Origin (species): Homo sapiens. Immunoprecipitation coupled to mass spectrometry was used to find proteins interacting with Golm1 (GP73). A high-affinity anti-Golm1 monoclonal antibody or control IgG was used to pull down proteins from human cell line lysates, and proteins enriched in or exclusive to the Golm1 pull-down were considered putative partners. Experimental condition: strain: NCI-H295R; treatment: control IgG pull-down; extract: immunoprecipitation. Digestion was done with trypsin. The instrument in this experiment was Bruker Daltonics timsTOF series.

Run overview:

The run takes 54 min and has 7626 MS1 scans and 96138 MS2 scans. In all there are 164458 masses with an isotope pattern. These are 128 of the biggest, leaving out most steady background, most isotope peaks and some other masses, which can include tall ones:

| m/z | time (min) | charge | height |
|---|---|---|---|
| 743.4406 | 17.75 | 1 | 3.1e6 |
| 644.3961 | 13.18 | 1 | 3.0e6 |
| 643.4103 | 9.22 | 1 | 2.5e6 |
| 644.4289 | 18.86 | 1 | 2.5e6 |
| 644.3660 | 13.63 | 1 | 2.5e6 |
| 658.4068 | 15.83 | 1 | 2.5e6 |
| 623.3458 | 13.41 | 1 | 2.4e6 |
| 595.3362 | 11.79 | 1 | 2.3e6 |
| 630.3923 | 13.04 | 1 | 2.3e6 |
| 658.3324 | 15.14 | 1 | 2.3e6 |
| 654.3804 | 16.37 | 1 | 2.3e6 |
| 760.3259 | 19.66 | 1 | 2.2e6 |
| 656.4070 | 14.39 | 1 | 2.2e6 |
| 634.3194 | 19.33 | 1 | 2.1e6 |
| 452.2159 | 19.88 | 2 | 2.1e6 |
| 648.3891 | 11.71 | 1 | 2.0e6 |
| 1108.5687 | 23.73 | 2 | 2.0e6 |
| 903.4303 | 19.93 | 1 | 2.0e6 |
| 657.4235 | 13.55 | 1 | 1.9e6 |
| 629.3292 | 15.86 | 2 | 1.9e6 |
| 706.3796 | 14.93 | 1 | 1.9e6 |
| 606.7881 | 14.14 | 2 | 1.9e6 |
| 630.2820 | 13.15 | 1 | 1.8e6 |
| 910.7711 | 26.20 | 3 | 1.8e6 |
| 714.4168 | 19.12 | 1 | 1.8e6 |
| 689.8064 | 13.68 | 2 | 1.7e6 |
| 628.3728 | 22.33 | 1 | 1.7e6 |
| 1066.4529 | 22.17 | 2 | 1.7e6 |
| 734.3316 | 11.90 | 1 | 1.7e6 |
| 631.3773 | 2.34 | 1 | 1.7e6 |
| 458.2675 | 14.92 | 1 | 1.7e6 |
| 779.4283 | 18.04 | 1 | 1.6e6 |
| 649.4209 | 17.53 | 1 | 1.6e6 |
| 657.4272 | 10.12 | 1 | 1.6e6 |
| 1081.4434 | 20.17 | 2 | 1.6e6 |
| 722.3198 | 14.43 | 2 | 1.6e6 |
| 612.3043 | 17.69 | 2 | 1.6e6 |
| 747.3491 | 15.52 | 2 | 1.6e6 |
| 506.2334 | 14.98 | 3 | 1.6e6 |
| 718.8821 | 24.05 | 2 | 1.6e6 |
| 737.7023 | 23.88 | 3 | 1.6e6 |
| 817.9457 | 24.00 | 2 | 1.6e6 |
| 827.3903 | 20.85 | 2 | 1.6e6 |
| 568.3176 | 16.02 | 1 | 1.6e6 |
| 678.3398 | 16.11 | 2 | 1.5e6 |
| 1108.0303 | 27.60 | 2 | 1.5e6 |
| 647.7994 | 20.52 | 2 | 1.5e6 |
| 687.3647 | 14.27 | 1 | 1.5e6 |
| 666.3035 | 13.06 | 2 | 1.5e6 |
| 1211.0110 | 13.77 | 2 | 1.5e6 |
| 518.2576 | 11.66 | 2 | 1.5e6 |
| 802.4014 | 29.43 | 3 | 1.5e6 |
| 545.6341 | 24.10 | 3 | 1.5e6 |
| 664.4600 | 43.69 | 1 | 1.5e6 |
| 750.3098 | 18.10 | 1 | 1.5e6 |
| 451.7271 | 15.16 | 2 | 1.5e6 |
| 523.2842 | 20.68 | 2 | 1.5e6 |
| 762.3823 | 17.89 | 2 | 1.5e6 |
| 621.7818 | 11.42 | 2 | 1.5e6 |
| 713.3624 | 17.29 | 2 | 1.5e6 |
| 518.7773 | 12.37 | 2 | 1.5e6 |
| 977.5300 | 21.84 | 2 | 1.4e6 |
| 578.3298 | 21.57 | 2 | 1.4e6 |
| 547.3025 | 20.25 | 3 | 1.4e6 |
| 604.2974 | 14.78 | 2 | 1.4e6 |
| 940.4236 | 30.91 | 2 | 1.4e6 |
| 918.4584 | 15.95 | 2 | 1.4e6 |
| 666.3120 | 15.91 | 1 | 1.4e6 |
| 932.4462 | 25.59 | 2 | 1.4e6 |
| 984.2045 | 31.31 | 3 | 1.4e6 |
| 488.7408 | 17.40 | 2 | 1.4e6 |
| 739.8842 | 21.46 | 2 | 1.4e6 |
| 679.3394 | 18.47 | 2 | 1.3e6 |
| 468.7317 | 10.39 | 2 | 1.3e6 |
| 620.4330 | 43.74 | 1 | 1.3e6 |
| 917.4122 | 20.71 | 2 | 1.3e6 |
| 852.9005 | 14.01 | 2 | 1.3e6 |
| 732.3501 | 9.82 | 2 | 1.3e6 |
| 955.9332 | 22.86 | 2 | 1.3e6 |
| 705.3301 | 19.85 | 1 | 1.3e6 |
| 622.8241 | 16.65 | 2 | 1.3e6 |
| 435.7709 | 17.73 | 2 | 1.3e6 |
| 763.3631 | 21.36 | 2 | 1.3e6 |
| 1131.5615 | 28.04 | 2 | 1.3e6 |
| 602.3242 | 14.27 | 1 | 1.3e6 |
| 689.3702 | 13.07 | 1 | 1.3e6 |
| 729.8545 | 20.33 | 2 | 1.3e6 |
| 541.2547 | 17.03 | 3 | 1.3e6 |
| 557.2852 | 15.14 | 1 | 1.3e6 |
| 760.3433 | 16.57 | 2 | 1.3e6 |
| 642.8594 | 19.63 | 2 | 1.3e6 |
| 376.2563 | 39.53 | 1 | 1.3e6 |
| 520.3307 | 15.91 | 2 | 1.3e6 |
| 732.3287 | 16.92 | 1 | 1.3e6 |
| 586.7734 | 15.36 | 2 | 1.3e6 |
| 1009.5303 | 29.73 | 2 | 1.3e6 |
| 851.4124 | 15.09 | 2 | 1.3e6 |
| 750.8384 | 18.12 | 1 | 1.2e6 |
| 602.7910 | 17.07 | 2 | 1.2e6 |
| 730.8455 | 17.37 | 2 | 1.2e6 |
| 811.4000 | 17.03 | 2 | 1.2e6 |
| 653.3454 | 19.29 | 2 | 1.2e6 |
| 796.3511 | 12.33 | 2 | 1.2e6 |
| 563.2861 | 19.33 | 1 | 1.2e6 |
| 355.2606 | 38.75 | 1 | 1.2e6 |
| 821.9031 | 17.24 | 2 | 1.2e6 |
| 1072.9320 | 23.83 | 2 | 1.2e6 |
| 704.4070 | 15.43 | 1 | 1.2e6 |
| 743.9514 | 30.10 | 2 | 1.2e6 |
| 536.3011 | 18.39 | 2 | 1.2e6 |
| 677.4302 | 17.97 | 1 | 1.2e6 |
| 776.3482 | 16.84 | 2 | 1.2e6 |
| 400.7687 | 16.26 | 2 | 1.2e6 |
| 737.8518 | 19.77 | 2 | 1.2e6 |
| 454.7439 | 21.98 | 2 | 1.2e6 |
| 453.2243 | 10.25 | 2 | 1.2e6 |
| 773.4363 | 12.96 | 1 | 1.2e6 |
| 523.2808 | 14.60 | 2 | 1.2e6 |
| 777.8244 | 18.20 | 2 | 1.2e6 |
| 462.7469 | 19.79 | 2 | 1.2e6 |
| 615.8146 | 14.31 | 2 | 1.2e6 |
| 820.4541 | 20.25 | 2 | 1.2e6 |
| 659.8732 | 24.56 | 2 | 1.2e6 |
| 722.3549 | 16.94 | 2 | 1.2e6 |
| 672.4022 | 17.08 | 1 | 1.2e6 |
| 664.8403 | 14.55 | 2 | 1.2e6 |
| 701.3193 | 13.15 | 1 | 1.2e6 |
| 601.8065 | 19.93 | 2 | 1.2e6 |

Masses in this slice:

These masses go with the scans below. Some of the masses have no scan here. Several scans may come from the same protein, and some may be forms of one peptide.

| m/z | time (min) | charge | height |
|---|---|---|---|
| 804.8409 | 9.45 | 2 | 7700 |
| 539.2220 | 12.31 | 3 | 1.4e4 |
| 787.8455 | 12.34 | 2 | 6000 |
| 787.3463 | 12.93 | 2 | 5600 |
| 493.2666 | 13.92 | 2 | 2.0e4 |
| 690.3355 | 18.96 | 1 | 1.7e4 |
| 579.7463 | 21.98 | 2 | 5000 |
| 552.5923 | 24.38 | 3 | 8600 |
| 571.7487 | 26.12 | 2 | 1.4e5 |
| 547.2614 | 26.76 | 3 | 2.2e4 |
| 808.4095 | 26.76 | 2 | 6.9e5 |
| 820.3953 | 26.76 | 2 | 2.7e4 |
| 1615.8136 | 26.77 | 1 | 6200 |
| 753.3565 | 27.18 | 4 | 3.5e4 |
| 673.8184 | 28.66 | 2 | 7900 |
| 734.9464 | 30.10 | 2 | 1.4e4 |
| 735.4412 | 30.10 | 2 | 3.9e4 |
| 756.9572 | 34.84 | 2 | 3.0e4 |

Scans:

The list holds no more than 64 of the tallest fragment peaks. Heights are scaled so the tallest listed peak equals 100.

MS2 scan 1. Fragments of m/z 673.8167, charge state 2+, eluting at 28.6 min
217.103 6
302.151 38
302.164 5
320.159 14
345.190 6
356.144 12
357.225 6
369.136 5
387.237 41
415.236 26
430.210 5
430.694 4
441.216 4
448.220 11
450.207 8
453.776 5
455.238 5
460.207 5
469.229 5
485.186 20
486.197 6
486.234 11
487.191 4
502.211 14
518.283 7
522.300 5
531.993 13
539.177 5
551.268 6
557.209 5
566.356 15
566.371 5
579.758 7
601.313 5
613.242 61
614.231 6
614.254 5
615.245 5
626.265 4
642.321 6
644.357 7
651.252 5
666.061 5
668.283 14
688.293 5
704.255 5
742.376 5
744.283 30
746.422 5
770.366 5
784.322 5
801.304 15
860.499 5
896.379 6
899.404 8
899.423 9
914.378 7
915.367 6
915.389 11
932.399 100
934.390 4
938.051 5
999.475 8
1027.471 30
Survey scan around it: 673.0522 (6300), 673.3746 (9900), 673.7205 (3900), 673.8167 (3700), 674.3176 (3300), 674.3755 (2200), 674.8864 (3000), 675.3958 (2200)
Annotated peaks:
y8: 932.399
PEEEQ internal: 613.242
a4: 387.237
b3: 302.151
PEEEQM internal: 744.283
b9: 1027.471
b4: 415.236
PEEE internal: 485.186
y3: 320.159
PEE internal: 356.144
y4: 448.220
b8: 899.423
a9: 999.475
y8-H2O: 914.378
y8-NH3: 915.367
IPEE internal: 469.229
b7: 770.366
y6-H2O: 688.293
a7: 742.376
y4-H2O: 430.210
Proposed peptide: IMGIPEEEQMGL - fairly high, 85% / other - very low, 15%

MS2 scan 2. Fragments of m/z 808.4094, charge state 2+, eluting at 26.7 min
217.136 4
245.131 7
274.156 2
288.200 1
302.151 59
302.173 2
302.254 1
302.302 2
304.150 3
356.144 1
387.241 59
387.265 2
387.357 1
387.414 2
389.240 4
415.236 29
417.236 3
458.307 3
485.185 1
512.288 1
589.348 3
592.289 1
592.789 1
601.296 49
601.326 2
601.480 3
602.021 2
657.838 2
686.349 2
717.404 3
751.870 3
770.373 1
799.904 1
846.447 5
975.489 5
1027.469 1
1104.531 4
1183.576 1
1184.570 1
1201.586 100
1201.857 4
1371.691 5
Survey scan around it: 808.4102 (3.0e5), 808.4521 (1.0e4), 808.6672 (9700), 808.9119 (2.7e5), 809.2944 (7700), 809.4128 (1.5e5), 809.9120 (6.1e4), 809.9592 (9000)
Relative to scan 1, the neutral mass is about 269.19 Da heavier. Recurring here: scan 1's b3, b4, b7 and b9. Moved by the same mass: that scan's y3 to 589.348 (y5 here), y4 to 717.404 (y6 here), y8 to 1201.586 (y10 here).
Annotated peaks:
y10: 1201.586
a4: 387.241
b3: 302.151
y10++: 601.296
b4: 415.236
b2: 245.131
y12: 1371.691
y8: 975.489
y7: 846.447
y9: 1104.531
a2: 217.136
y13++: 751.870
y6: 717.404
y4: 458.307
y5: 589.348
y11++: 657.838
a3: 274.156
y12++: 686.349
PEE internal: 356.144
b9: 1027.469
PEEE internal: 485.185
y10-H2O++ isotope: 592.789
y10-H2O isotope: 1184.570
precursor-NH3++: 799.904
y10-H2O: 1183.576
b7: 770.373
y2: 288.200
y10-H2O++: 592.289
b5: 512.288
Proposed peptide: IMGIPEEEQMGLLR - high, 99%

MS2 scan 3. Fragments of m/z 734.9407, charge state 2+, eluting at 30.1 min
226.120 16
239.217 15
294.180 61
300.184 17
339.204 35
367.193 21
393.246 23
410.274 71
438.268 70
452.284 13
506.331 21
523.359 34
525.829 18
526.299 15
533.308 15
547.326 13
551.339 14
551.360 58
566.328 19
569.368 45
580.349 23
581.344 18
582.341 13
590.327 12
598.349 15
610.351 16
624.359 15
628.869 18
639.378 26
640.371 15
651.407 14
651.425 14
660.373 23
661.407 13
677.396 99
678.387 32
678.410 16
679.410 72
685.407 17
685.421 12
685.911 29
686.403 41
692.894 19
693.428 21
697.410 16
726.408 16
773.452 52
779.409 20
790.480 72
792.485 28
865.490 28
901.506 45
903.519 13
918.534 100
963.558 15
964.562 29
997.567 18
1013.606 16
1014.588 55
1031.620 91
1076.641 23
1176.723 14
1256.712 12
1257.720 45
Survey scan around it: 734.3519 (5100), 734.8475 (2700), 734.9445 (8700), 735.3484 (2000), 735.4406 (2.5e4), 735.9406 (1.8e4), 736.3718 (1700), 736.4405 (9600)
Annotated peaks:
y8: 918.534
y6: 677.396
y9: 1031.620
b7: 679.410
y7: 790.480
a5: 410.274
b5: 438.268
y2: 294.180
y9-NH3: 1014.588
y7-NH3: 773.452
y8-NH3: 901.506
b4: 339.204
b8: 792.485
y3: 393.246
b11: 1076.641
y6-NH3: 660.373
y4: 506.331
y12++: 628.869
b10: 963.558
b7-H2O: 661.407
Proposed peptide: VIS[Dehydrated]GVLQLGNIVFK - fairly high, 85% / other - very low, 15%

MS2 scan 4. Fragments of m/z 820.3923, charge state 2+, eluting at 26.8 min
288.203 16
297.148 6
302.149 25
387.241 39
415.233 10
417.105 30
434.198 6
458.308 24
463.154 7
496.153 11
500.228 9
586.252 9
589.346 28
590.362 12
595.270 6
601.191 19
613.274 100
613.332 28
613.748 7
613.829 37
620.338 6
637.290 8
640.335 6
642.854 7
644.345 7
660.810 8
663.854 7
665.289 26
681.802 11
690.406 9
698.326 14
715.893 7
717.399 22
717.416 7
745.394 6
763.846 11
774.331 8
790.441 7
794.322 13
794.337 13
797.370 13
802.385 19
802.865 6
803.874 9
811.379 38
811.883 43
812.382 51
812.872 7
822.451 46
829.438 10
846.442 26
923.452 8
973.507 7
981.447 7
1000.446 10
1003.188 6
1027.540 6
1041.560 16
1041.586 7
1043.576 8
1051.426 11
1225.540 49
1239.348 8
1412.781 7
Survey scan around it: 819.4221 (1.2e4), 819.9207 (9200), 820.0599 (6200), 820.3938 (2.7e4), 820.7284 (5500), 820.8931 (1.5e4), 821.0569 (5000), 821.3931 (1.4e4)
Compared with scan 2, the neutral mass is about 23.97 Da heavier. Shared peaks include scan 2's b3, b4, y2, y4, y5, y6 and y7. Shifted by that mass, divided by the ion's charge: that scan's b7 to 794.337, b9 to 1051.426, y10 to 1225.540, y10++ to 613.274, y12++ to 698.326.
Annotated peaks:
y10++: 613.274
precursor-NH3++ isotope: 812.382
y10: 1225.540
precursor-NH3++: 811.883
a4: 387.241
precursor-H2O++: 811.379
y5: 589.346
b6: 665.289
y7: 846.442
b3: 302.149
y4: 458.308
y6: 717.399
y2: 288.203
y12++: 698.326
b7: 794.337
y13++: 763.846
b9: 1051.426
b4: 415.233
a6: 637.290
y11-H2O++: 660.810
Proposed peptide: IMGIPEEEQMGLLR with an aluminium ion in place of three protons (+23.958 Da); the site is not settled - fairly high, 90%

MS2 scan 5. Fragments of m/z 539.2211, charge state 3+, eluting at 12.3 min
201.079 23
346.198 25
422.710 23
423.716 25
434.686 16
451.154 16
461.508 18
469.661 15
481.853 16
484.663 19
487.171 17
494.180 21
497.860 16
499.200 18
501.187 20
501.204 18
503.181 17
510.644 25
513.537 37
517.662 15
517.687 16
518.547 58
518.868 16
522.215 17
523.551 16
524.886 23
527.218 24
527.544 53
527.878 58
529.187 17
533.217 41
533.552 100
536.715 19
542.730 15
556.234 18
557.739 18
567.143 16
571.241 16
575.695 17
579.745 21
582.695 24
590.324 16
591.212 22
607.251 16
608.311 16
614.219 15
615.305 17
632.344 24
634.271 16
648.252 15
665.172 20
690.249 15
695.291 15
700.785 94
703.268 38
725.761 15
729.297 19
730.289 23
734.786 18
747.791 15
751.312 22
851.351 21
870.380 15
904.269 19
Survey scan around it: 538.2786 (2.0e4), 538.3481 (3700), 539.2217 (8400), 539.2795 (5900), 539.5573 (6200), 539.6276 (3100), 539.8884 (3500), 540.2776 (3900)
Annotated peaks: no ion series assigned
Proposed peptide: not identified

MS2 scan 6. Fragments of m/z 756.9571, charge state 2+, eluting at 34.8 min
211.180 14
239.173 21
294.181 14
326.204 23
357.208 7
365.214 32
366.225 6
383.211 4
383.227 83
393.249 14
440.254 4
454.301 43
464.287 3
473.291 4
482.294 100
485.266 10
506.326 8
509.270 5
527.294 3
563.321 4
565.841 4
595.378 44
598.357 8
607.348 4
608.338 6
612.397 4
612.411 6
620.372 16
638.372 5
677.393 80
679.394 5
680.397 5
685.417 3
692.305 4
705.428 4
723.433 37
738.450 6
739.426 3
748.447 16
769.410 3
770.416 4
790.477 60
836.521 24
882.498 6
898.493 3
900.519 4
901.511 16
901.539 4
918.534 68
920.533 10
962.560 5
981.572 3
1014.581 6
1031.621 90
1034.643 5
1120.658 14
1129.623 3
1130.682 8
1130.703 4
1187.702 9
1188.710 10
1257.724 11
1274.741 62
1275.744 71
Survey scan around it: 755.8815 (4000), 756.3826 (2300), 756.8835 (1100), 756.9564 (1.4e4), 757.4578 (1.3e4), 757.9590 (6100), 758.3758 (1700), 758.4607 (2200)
Relative to scan 3, this peptide measures about 44.03 Da heavier. The peaks in common include that scan's y2, y3, y4, y6, y7, y8 and y9. Moved by the same mass: that scan's b4 to 383.227, b5 to 482.294, b7 to 723.433, b8 to 836.521, b11 to 1120.658.
Annotated peaks:
b5: 482.294
y9: 1031.621
b4: 383.227
y6: 677.393
y12 isotope: 1275.744
y8: 918.534
y12: 1274.741
y7: 790.477
b6: 595.378
a5: 454.301
b7: 723.433
b4-H2O: 365.214
b8: 836.521
b3: 326.204
b2: 239.173
y8-NH3: 901.511
precursor-NH3++: 748.447
y5: 620.372
y3: 393.249
b11: 1120.658
a2: 211.180
y2: 294.181
y12-NH3: 1257.724
y11 isotope: 1188.710
y11: 1187.702
y4: 506.326
ISGV internal: 357.208
y9-NH3: 1014.581
b7-H2O: 705.428
y10++: 565.841
y10: 1130.703
y13-H2O++: 685.417
b5-H2O: 464.287
Proposed peptide: [Delta:H(2)C(2)]-VISGVLQLGNIVFK - fairly high, 90%

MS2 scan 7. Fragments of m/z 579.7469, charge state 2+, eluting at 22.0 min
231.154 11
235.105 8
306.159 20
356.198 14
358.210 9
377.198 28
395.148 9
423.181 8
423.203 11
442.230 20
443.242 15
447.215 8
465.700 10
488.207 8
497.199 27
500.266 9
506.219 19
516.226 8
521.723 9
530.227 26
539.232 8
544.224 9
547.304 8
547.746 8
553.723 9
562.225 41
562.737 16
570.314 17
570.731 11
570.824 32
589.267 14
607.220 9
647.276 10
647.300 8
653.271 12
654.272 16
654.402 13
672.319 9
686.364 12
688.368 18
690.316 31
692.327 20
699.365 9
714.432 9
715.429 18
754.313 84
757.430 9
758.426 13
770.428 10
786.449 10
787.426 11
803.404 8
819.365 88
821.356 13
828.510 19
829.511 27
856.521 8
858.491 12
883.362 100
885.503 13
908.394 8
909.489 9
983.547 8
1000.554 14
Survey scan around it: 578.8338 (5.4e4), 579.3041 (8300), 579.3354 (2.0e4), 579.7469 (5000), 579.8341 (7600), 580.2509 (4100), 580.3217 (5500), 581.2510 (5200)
Annotated peaks:
y7: 883.362
y7-CH4SO: 819.365
y6: 754.313
y3: 377.198
y2: 306.159
b4: 506.219
b5: 653.271
precursor-CH4SO++: 547.746
b4-H2O: 488.207
Proposed peptide: FQETM[Oxidation]EAMR - high, 98%

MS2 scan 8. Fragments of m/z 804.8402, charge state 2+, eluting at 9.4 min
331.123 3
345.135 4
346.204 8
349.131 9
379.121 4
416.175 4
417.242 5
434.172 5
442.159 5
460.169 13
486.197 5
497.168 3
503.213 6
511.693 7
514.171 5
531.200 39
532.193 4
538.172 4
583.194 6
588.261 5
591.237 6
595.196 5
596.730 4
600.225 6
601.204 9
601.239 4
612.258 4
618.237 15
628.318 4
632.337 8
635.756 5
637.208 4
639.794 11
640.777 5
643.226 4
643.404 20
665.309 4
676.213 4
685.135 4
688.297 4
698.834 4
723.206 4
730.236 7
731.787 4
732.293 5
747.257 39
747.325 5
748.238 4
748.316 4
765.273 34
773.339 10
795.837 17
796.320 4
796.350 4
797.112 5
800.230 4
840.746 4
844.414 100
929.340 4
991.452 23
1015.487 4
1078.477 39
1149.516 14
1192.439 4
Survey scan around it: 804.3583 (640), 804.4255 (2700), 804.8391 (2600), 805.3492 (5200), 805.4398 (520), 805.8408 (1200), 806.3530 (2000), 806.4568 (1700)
Annotated peaks:
y8: 844.414
b5: 531.200
y10: 1078.477
b7-H2O: 747.257
b7: 765.273
y9: 991.452
precursor-H2O++: 795.837
b6: 618.237
y11: 1149.516
b4: 460.169
b6-NH3: 601.204
y6: 632.337
y3: 346.204
b6-H2O: 600.225
y14++: 747.325
b4-H2O: 442.159
y4: 417.242
b5-NH3: 514.171
QASM[Oxidation] internal: 434.172
TDQA internal: 416.175
b7-NH3: 748.238
y13-NH3++: 688.297
b11: 1192.439
precursor-NH3++: 796.320
DNT internal: 331.123
Proposed peptide: N[Deamidated]TDQASM[Oxidation]PDNTAAQK - low, 55% / NTDQ[Deamidated]ASM[Oxidation]PDNTAAQK - low, 40%

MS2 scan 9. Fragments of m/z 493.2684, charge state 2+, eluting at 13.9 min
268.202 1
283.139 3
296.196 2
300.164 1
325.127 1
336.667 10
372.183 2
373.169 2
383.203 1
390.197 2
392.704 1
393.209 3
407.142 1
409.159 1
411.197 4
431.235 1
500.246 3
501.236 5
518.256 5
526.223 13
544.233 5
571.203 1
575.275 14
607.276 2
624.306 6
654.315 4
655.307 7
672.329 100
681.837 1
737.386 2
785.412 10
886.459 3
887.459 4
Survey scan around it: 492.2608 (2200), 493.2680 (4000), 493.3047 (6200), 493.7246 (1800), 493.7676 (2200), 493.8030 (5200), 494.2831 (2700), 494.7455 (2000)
Annotated peaks:
y6: 672.329
y5: 575.275
PGQQD internal: 526.223
y6++: 336.667
y7: 785.412
y6-NH3: 655.307
y4: 518.256
PGQQ internal: 411.197
y6-H2O: 654.315
y8: 886.459
PGQ internal: 283.139
y4-H2O: 500.246
y7++: 393.209
y3-H2O: 372.183
y3-NH3: 373.169
y3: 390.197
b3-H2O: 296.196
Proposed peptide: VTIPGQQDK - high, 99%

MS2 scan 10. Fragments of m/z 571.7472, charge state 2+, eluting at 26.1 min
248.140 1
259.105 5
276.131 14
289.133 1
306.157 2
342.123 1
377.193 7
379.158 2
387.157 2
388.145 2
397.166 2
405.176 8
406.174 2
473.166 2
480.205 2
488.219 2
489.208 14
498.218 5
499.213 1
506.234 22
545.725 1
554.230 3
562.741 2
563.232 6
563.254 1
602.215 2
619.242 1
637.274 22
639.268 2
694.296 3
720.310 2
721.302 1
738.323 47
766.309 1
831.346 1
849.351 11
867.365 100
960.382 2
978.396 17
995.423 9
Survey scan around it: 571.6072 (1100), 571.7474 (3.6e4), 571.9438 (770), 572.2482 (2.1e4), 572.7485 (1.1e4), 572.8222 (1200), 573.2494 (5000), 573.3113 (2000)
Relative to scan 7, this peptide measures about 16.00 Da lighter. The peaks in common include that scan's y2 and y3. Shifted by that mass: scan 7's b5 to 637.274, y6 to 738.323, y7 to 867.365.
Annotated peaks:
y7: 867.365
y6: 738.323
b4: 506.234
b5: 637.274
y8-NH3: 978.396
b2: 276.131
y4-NH3: 489.208
y7-H2O: 849.351
y8: 995.423
b3: 405.176
y3: 377.193
precursor-NH3++: 563.232
b2-NH3: 259.105
y8++: 498.218
precursor-H2O++: 562.741
b4-H2O: 488.219
y6-H2O: 720.310
y2: 306.157
b3-H2O: 387.157
b3-NH3: 388.145
a2: 248.140
b6: 766.309
b5-H2O: 619.242
y6-NH3: 721.302
y2-NH3: 289.133
Proposed peptide: FQETMEAMR - high, 99%

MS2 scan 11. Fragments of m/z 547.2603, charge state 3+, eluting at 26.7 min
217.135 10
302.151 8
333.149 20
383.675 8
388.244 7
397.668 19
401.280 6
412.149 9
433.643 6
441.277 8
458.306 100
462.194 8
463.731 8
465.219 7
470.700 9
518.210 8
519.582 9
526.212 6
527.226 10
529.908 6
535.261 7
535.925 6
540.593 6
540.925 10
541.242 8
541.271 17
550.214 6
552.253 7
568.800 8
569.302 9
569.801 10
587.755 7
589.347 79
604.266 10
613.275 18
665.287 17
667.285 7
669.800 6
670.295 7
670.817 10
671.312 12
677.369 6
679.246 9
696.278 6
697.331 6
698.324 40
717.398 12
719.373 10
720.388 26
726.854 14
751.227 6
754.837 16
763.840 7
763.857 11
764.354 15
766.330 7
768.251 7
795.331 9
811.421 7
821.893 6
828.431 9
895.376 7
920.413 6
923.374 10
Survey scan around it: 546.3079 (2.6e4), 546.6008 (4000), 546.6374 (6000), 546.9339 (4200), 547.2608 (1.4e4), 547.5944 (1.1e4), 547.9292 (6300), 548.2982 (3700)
The same neutral mass as scan 4, at another charge and at about the same time. Shared peaks include scan 4's b3, b6, y4, y5, y6, y10++, y12++ and y13++.
Annotated peaks:
y4: 458.306
y5: 589.347
y12++: 698.324
y10++: 613.275
b6: 665.287
y13-H2O++: 754.837
y13++ isotope: 764.354
y6: 717.398
y13++: 763.857
y10-H2O++: 604.266
b8: 923.374
a2: 217.135
y7-H2O: 828.431
b3: 302.151
y4-NH3: 441.277
a8: 895.376
y3: 401.280
Proposed peptide: IMGIPEEEQMGLLR, carrying an aluminium ion in place of three protons (+23.958 Da) at an undetermined site - fairly high, 90%

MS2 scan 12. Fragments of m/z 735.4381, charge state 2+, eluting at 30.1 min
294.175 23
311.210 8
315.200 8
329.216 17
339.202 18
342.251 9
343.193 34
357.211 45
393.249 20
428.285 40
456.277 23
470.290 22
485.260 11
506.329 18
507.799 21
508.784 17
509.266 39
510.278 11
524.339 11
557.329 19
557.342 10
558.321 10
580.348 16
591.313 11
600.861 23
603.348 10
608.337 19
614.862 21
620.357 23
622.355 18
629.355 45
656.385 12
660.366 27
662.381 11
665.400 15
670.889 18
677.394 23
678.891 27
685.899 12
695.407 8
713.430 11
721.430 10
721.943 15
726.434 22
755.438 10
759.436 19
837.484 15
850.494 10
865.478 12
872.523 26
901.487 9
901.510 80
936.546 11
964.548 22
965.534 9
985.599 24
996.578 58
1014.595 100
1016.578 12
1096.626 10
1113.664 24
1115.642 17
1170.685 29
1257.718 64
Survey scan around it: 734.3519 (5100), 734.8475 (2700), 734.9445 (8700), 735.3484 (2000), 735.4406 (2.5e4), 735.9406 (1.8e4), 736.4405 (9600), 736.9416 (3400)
Relative to scan 3, the neutral mass is about 0.99 Da heavier. The peaks in common include that scan's y3 and y4. Shifted by that mass, divided by the ion's charge: scan 3's b10 to 964.548, y12++ to 629.355.
Annotated peaks:
y9: 1014.595
y8: 901.510
y12: 1257.718
y12++: 629.355
b4: 357.211
a5: 428.285
y11: 1170.685
y6: 660.366
y10: 1113.664
y12-H2O++: 620.357
y13-NH3++: 677.394
b5: 456.277
precursor-H2O++: 726.434
b10: 964.548
y9++: 507.799
y3: 393.249
b4-H2O: 339.202
y4: 506.329
a4: 329.216
y13++: 685.899
a10: 936.546
y10-NH3: 1096.626
y5: 603.348
y10++: 557.342
b9-NH3: 850.494
Proposed peptide: VISGVLQLGN[Ammonia-loss]IVFK - medium, 65% / VISGVLQ[Ammonia-loss]LGNIVFK - very low, 5% / other - very low, 30%

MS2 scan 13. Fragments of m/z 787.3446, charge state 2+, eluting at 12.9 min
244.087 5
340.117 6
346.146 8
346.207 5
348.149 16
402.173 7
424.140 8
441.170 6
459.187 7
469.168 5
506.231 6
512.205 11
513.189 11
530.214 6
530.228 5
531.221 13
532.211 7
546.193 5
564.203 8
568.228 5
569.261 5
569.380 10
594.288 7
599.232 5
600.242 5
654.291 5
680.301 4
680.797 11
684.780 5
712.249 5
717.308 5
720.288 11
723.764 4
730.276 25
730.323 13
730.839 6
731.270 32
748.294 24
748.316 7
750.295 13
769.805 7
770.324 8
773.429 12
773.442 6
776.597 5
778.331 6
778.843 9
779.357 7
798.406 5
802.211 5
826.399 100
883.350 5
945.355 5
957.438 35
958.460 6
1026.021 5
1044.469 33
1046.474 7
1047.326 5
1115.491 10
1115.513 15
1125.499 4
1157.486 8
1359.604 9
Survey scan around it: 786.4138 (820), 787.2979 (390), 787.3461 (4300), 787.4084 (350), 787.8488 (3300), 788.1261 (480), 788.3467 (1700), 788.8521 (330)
Annotated peaks:
y8: 826.399
y9: 957.438
y10: 1044.469
b7-NH3: 731.270
b7-H2O: 730.276
b7: 748.294
y11: 1115.513
y14++: 730.323
b5-NH3: 513.189
b5-H2O: 512.205
precursor-NH3++: 778.843
b4: 459.187
b4-H2O: 441.170
b5: 530.214
precursor-H2O++: 778.331
y3: 346.207
b6-H2O: 599.232
Proposed peptide: NTDQASMPD[Dehydrated]NTAAQK - very low, 20% / NTDQASMPDNT[Dehydrated]AAQK - very low, 20% / other - low, 60%

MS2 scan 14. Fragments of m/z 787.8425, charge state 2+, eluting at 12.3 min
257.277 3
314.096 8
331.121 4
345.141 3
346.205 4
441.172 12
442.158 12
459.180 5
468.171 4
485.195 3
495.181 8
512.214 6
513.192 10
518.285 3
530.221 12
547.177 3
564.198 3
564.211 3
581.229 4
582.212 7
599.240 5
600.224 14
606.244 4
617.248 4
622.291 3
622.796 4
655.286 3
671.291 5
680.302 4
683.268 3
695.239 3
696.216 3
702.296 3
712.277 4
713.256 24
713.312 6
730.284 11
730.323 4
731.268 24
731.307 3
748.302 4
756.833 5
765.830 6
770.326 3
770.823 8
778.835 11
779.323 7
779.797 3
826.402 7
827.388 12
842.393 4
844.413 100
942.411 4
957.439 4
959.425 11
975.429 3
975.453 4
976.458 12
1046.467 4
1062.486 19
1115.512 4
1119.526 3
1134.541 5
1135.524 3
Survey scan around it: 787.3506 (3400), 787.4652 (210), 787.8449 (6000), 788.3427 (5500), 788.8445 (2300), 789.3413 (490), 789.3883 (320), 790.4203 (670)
Annotated peaks:
y8: 844.413
b7-H2O: 713.256
b7: 731.268
y10: 1062.486
b6: 600.224
b4: 442.158
y8-NH3: 827.388
precursor-H2O++: 778.835
b5: 513.192
b5-H2O: 495.181
b3-NH3: 314.096
y8-H2O: 826.402
precursor-NH3++: 779.323
b6-H2O: 582.212
y13-H2O++: 671.291
y11-H2O: 1115.512
y9: 975.453
y9-H2O: 957.439
b3: 331.121
y7-NH3: 730.323
y13++: 680.302
y3: 346.205
y5: 518.285
a5: 485.195
Proposed peptide: NTDQ[Ammonia-loss]ASMPDNTAAQK - very low, 35% / N[Ammonia-loss]TDQASMPDNTAAQK - very low, 35% / other - very low, 30%

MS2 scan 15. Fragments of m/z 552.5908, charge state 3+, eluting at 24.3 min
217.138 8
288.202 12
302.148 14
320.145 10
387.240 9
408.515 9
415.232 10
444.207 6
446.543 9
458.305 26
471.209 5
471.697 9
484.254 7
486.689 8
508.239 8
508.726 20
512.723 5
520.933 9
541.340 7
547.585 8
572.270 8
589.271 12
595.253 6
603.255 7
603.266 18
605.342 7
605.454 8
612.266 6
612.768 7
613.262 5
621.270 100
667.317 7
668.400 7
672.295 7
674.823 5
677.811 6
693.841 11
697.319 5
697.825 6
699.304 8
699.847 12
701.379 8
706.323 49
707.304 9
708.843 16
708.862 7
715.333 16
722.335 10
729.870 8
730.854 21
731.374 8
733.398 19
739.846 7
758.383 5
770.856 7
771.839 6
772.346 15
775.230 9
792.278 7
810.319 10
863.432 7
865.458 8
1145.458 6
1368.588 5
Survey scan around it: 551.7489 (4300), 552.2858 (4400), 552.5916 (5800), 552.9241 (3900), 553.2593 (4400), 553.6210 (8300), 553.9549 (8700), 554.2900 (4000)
Compared with scan 4, the neutral mass is about 15.98 Da heavier. The peaks in common include that scan's b3, b4, y2 and y4. Moved by the same mass, divided by the ion's charge: that scan's y10++ to 621.270, y12++ to 706.323, y13++ to 771.839.
Annotated peaks:
y10++: 621.270
y12++: 706.323
y4: 458.305
y6: 733.398
b3: 302.148
y10-CH4SO++: 589.271
y2: 288.202
b4: 415.232
a4: 387.240
a2: 217.138
y5-CH4SO: 541.340
y5: 605.342
y10-NH3++: 612.768
y13-CH4SO++: 739.846
y12-NH3++: 697.825
y10-H2O++: 612.266
y11++: 677.811
y13++: 771.839
b12: 1368.588
y12-H2O++: 697.319
Proposed peptide: IMGIPEEEQM[Oxidation]GLLR, carrying an aluminium ion in place of three protons (+23.958 Da) at an undetermined site - fairly high, 90%

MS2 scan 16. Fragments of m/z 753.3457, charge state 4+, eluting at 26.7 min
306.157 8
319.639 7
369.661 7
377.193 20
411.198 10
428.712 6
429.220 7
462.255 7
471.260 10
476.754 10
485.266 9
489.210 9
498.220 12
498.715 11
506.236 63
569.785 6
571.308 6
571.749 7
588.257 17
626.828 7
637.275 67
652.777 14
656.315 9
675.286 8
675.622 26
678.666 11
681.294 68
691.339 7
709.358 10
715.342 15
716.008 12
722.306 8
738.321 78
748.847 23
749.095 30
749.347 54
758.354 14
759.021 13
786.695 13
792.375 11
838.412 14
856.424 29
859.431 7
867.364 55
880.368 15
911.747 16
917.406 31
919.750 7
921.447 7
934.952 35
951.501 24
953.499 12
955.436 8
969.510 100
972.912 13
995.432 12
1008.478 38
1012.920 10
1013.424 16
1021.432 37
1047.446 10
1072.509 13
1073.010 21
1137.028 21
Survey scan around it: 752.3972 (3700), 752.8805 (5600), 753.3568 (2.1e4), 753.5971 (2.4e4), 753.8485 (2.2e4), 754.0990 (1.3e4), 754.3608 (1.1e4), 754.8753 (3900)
Compared with scan 10, the neutral mass is about 1867.87 Da heavier. Recurring here: scan 10's y2, y3, y6, y7, y8 and y8++.
Annotated peaks:
b9: 969.510
y6: 738.321
y17+++: 681.294
y5: 637.275
y4: 506.236
y7: 867.364
precursor-NH3++++ isotope: 749.347
b18++: 1008.478
y17++: 1021.432
b17++: 934.952
y24+++: 917.406
precursor-NH3++++: 749.095
b8: 856.424
b9-H2O: 951.501
precursor-H2O++++: 748.847
b20++: 1137.028
b19++ isotope: 1073.010
y3: 377.193
y17-NH3++ isotope: 1013.424
y14++: 880.368
b19+++: 715.342
b20+++: 758.354
b8-H2O: 838.412
y16++: 972.912
b19++: 1072.509
y8++: 498.220
y8: 995.432
PGQQ internal: 411.198
y17-NH3++: 1012.920
b6: 656.315
y4-NH3: 489.210
y2: 306.157
y9++: 571.749
y6++: 369.661
b8++: 428.712
Proposed peptide: FLSNGHVTIPGQQDKDMFQETMEAMR - high, 99%

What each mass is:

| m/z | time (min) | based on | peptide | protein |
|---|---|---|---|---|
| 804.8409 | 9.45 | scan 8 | N[Deamidated]TDQASM[Oxidation]PDNTAAQK (site uncertain) | MYH9 (or a close relative) |
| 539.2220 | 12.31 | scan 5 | unlabelled | - |
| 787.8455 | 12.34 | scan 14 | NTDQ[Ammonia-loss]ASMPDNTAAQK (only a guess) | MYH9 (or a close relative), if the peptide is right |
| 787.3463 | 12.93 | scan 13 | NTDQASMPD[Dehydrated]NTAAQK (only a guess) | MYH9 (or a close relative), if the peptide is right |
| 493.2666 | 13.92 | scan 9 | VTIPGQQDK | MYH9 |
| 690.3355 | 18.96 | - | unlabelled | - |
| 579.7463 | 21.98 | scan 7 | FQETM[Oxidation]EAMR | MYH9 |
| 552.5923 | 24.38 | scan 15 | IMGIPEEEQM[Oxidation]GLLR with an aluminium ion in place of three protons (+23.958 Da); the site is not settled | MYH9 |
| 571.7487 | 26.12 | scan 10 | FQETMEAMR | MYH9 |
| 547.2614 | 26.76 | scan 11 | IMGIPEEEQMGLLR plus an aluminium ion in place of three protons (+23.958 Da), site not determined | MYH9 |
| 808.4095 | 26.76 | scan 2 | IMGIPEEEQMGLLR | MYH9 |
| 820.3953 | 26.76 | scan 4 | IMGIPEEEQMGLLR + an aluminium ion in place of three protons (+23.958 Da) (site open) | MYH9 |
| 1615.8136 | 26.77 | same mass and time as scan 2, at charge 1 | IMGIPEEEQMGLLR | MYH9 |
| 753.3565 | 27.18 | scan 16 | FLSNGHVTIPGQQDKDMFQETMEAMR | MYH9 |
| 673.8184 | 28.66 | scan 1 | IMGIPEEEQMGL | MYH9 |
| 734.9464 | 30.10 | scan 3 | VIS[Dehydrated]GVLQLGNIVFK | MYH9 |
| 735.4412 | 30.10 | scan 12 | VISGVLQLGN[Ammonia-loss]IVFK (uncertain) | MYH9, if the peptide is right |
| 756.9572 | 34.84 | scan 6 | [Delta:H(2)C(2)]-VISGVLQLGNIVFK | MYH9 |

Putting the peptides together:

- Scans 1, 2, 3, 4, 6, 7, 8, 9, 10, 11, 15 and 16: 7 peptides of Myosin-9 (MYH9, P35579). These scans cover residues 302-355 and 359-373 of its 1960 residues. 1 of the peptides could also come from a close relative. Scans 12, 13 and 14 may belong here too.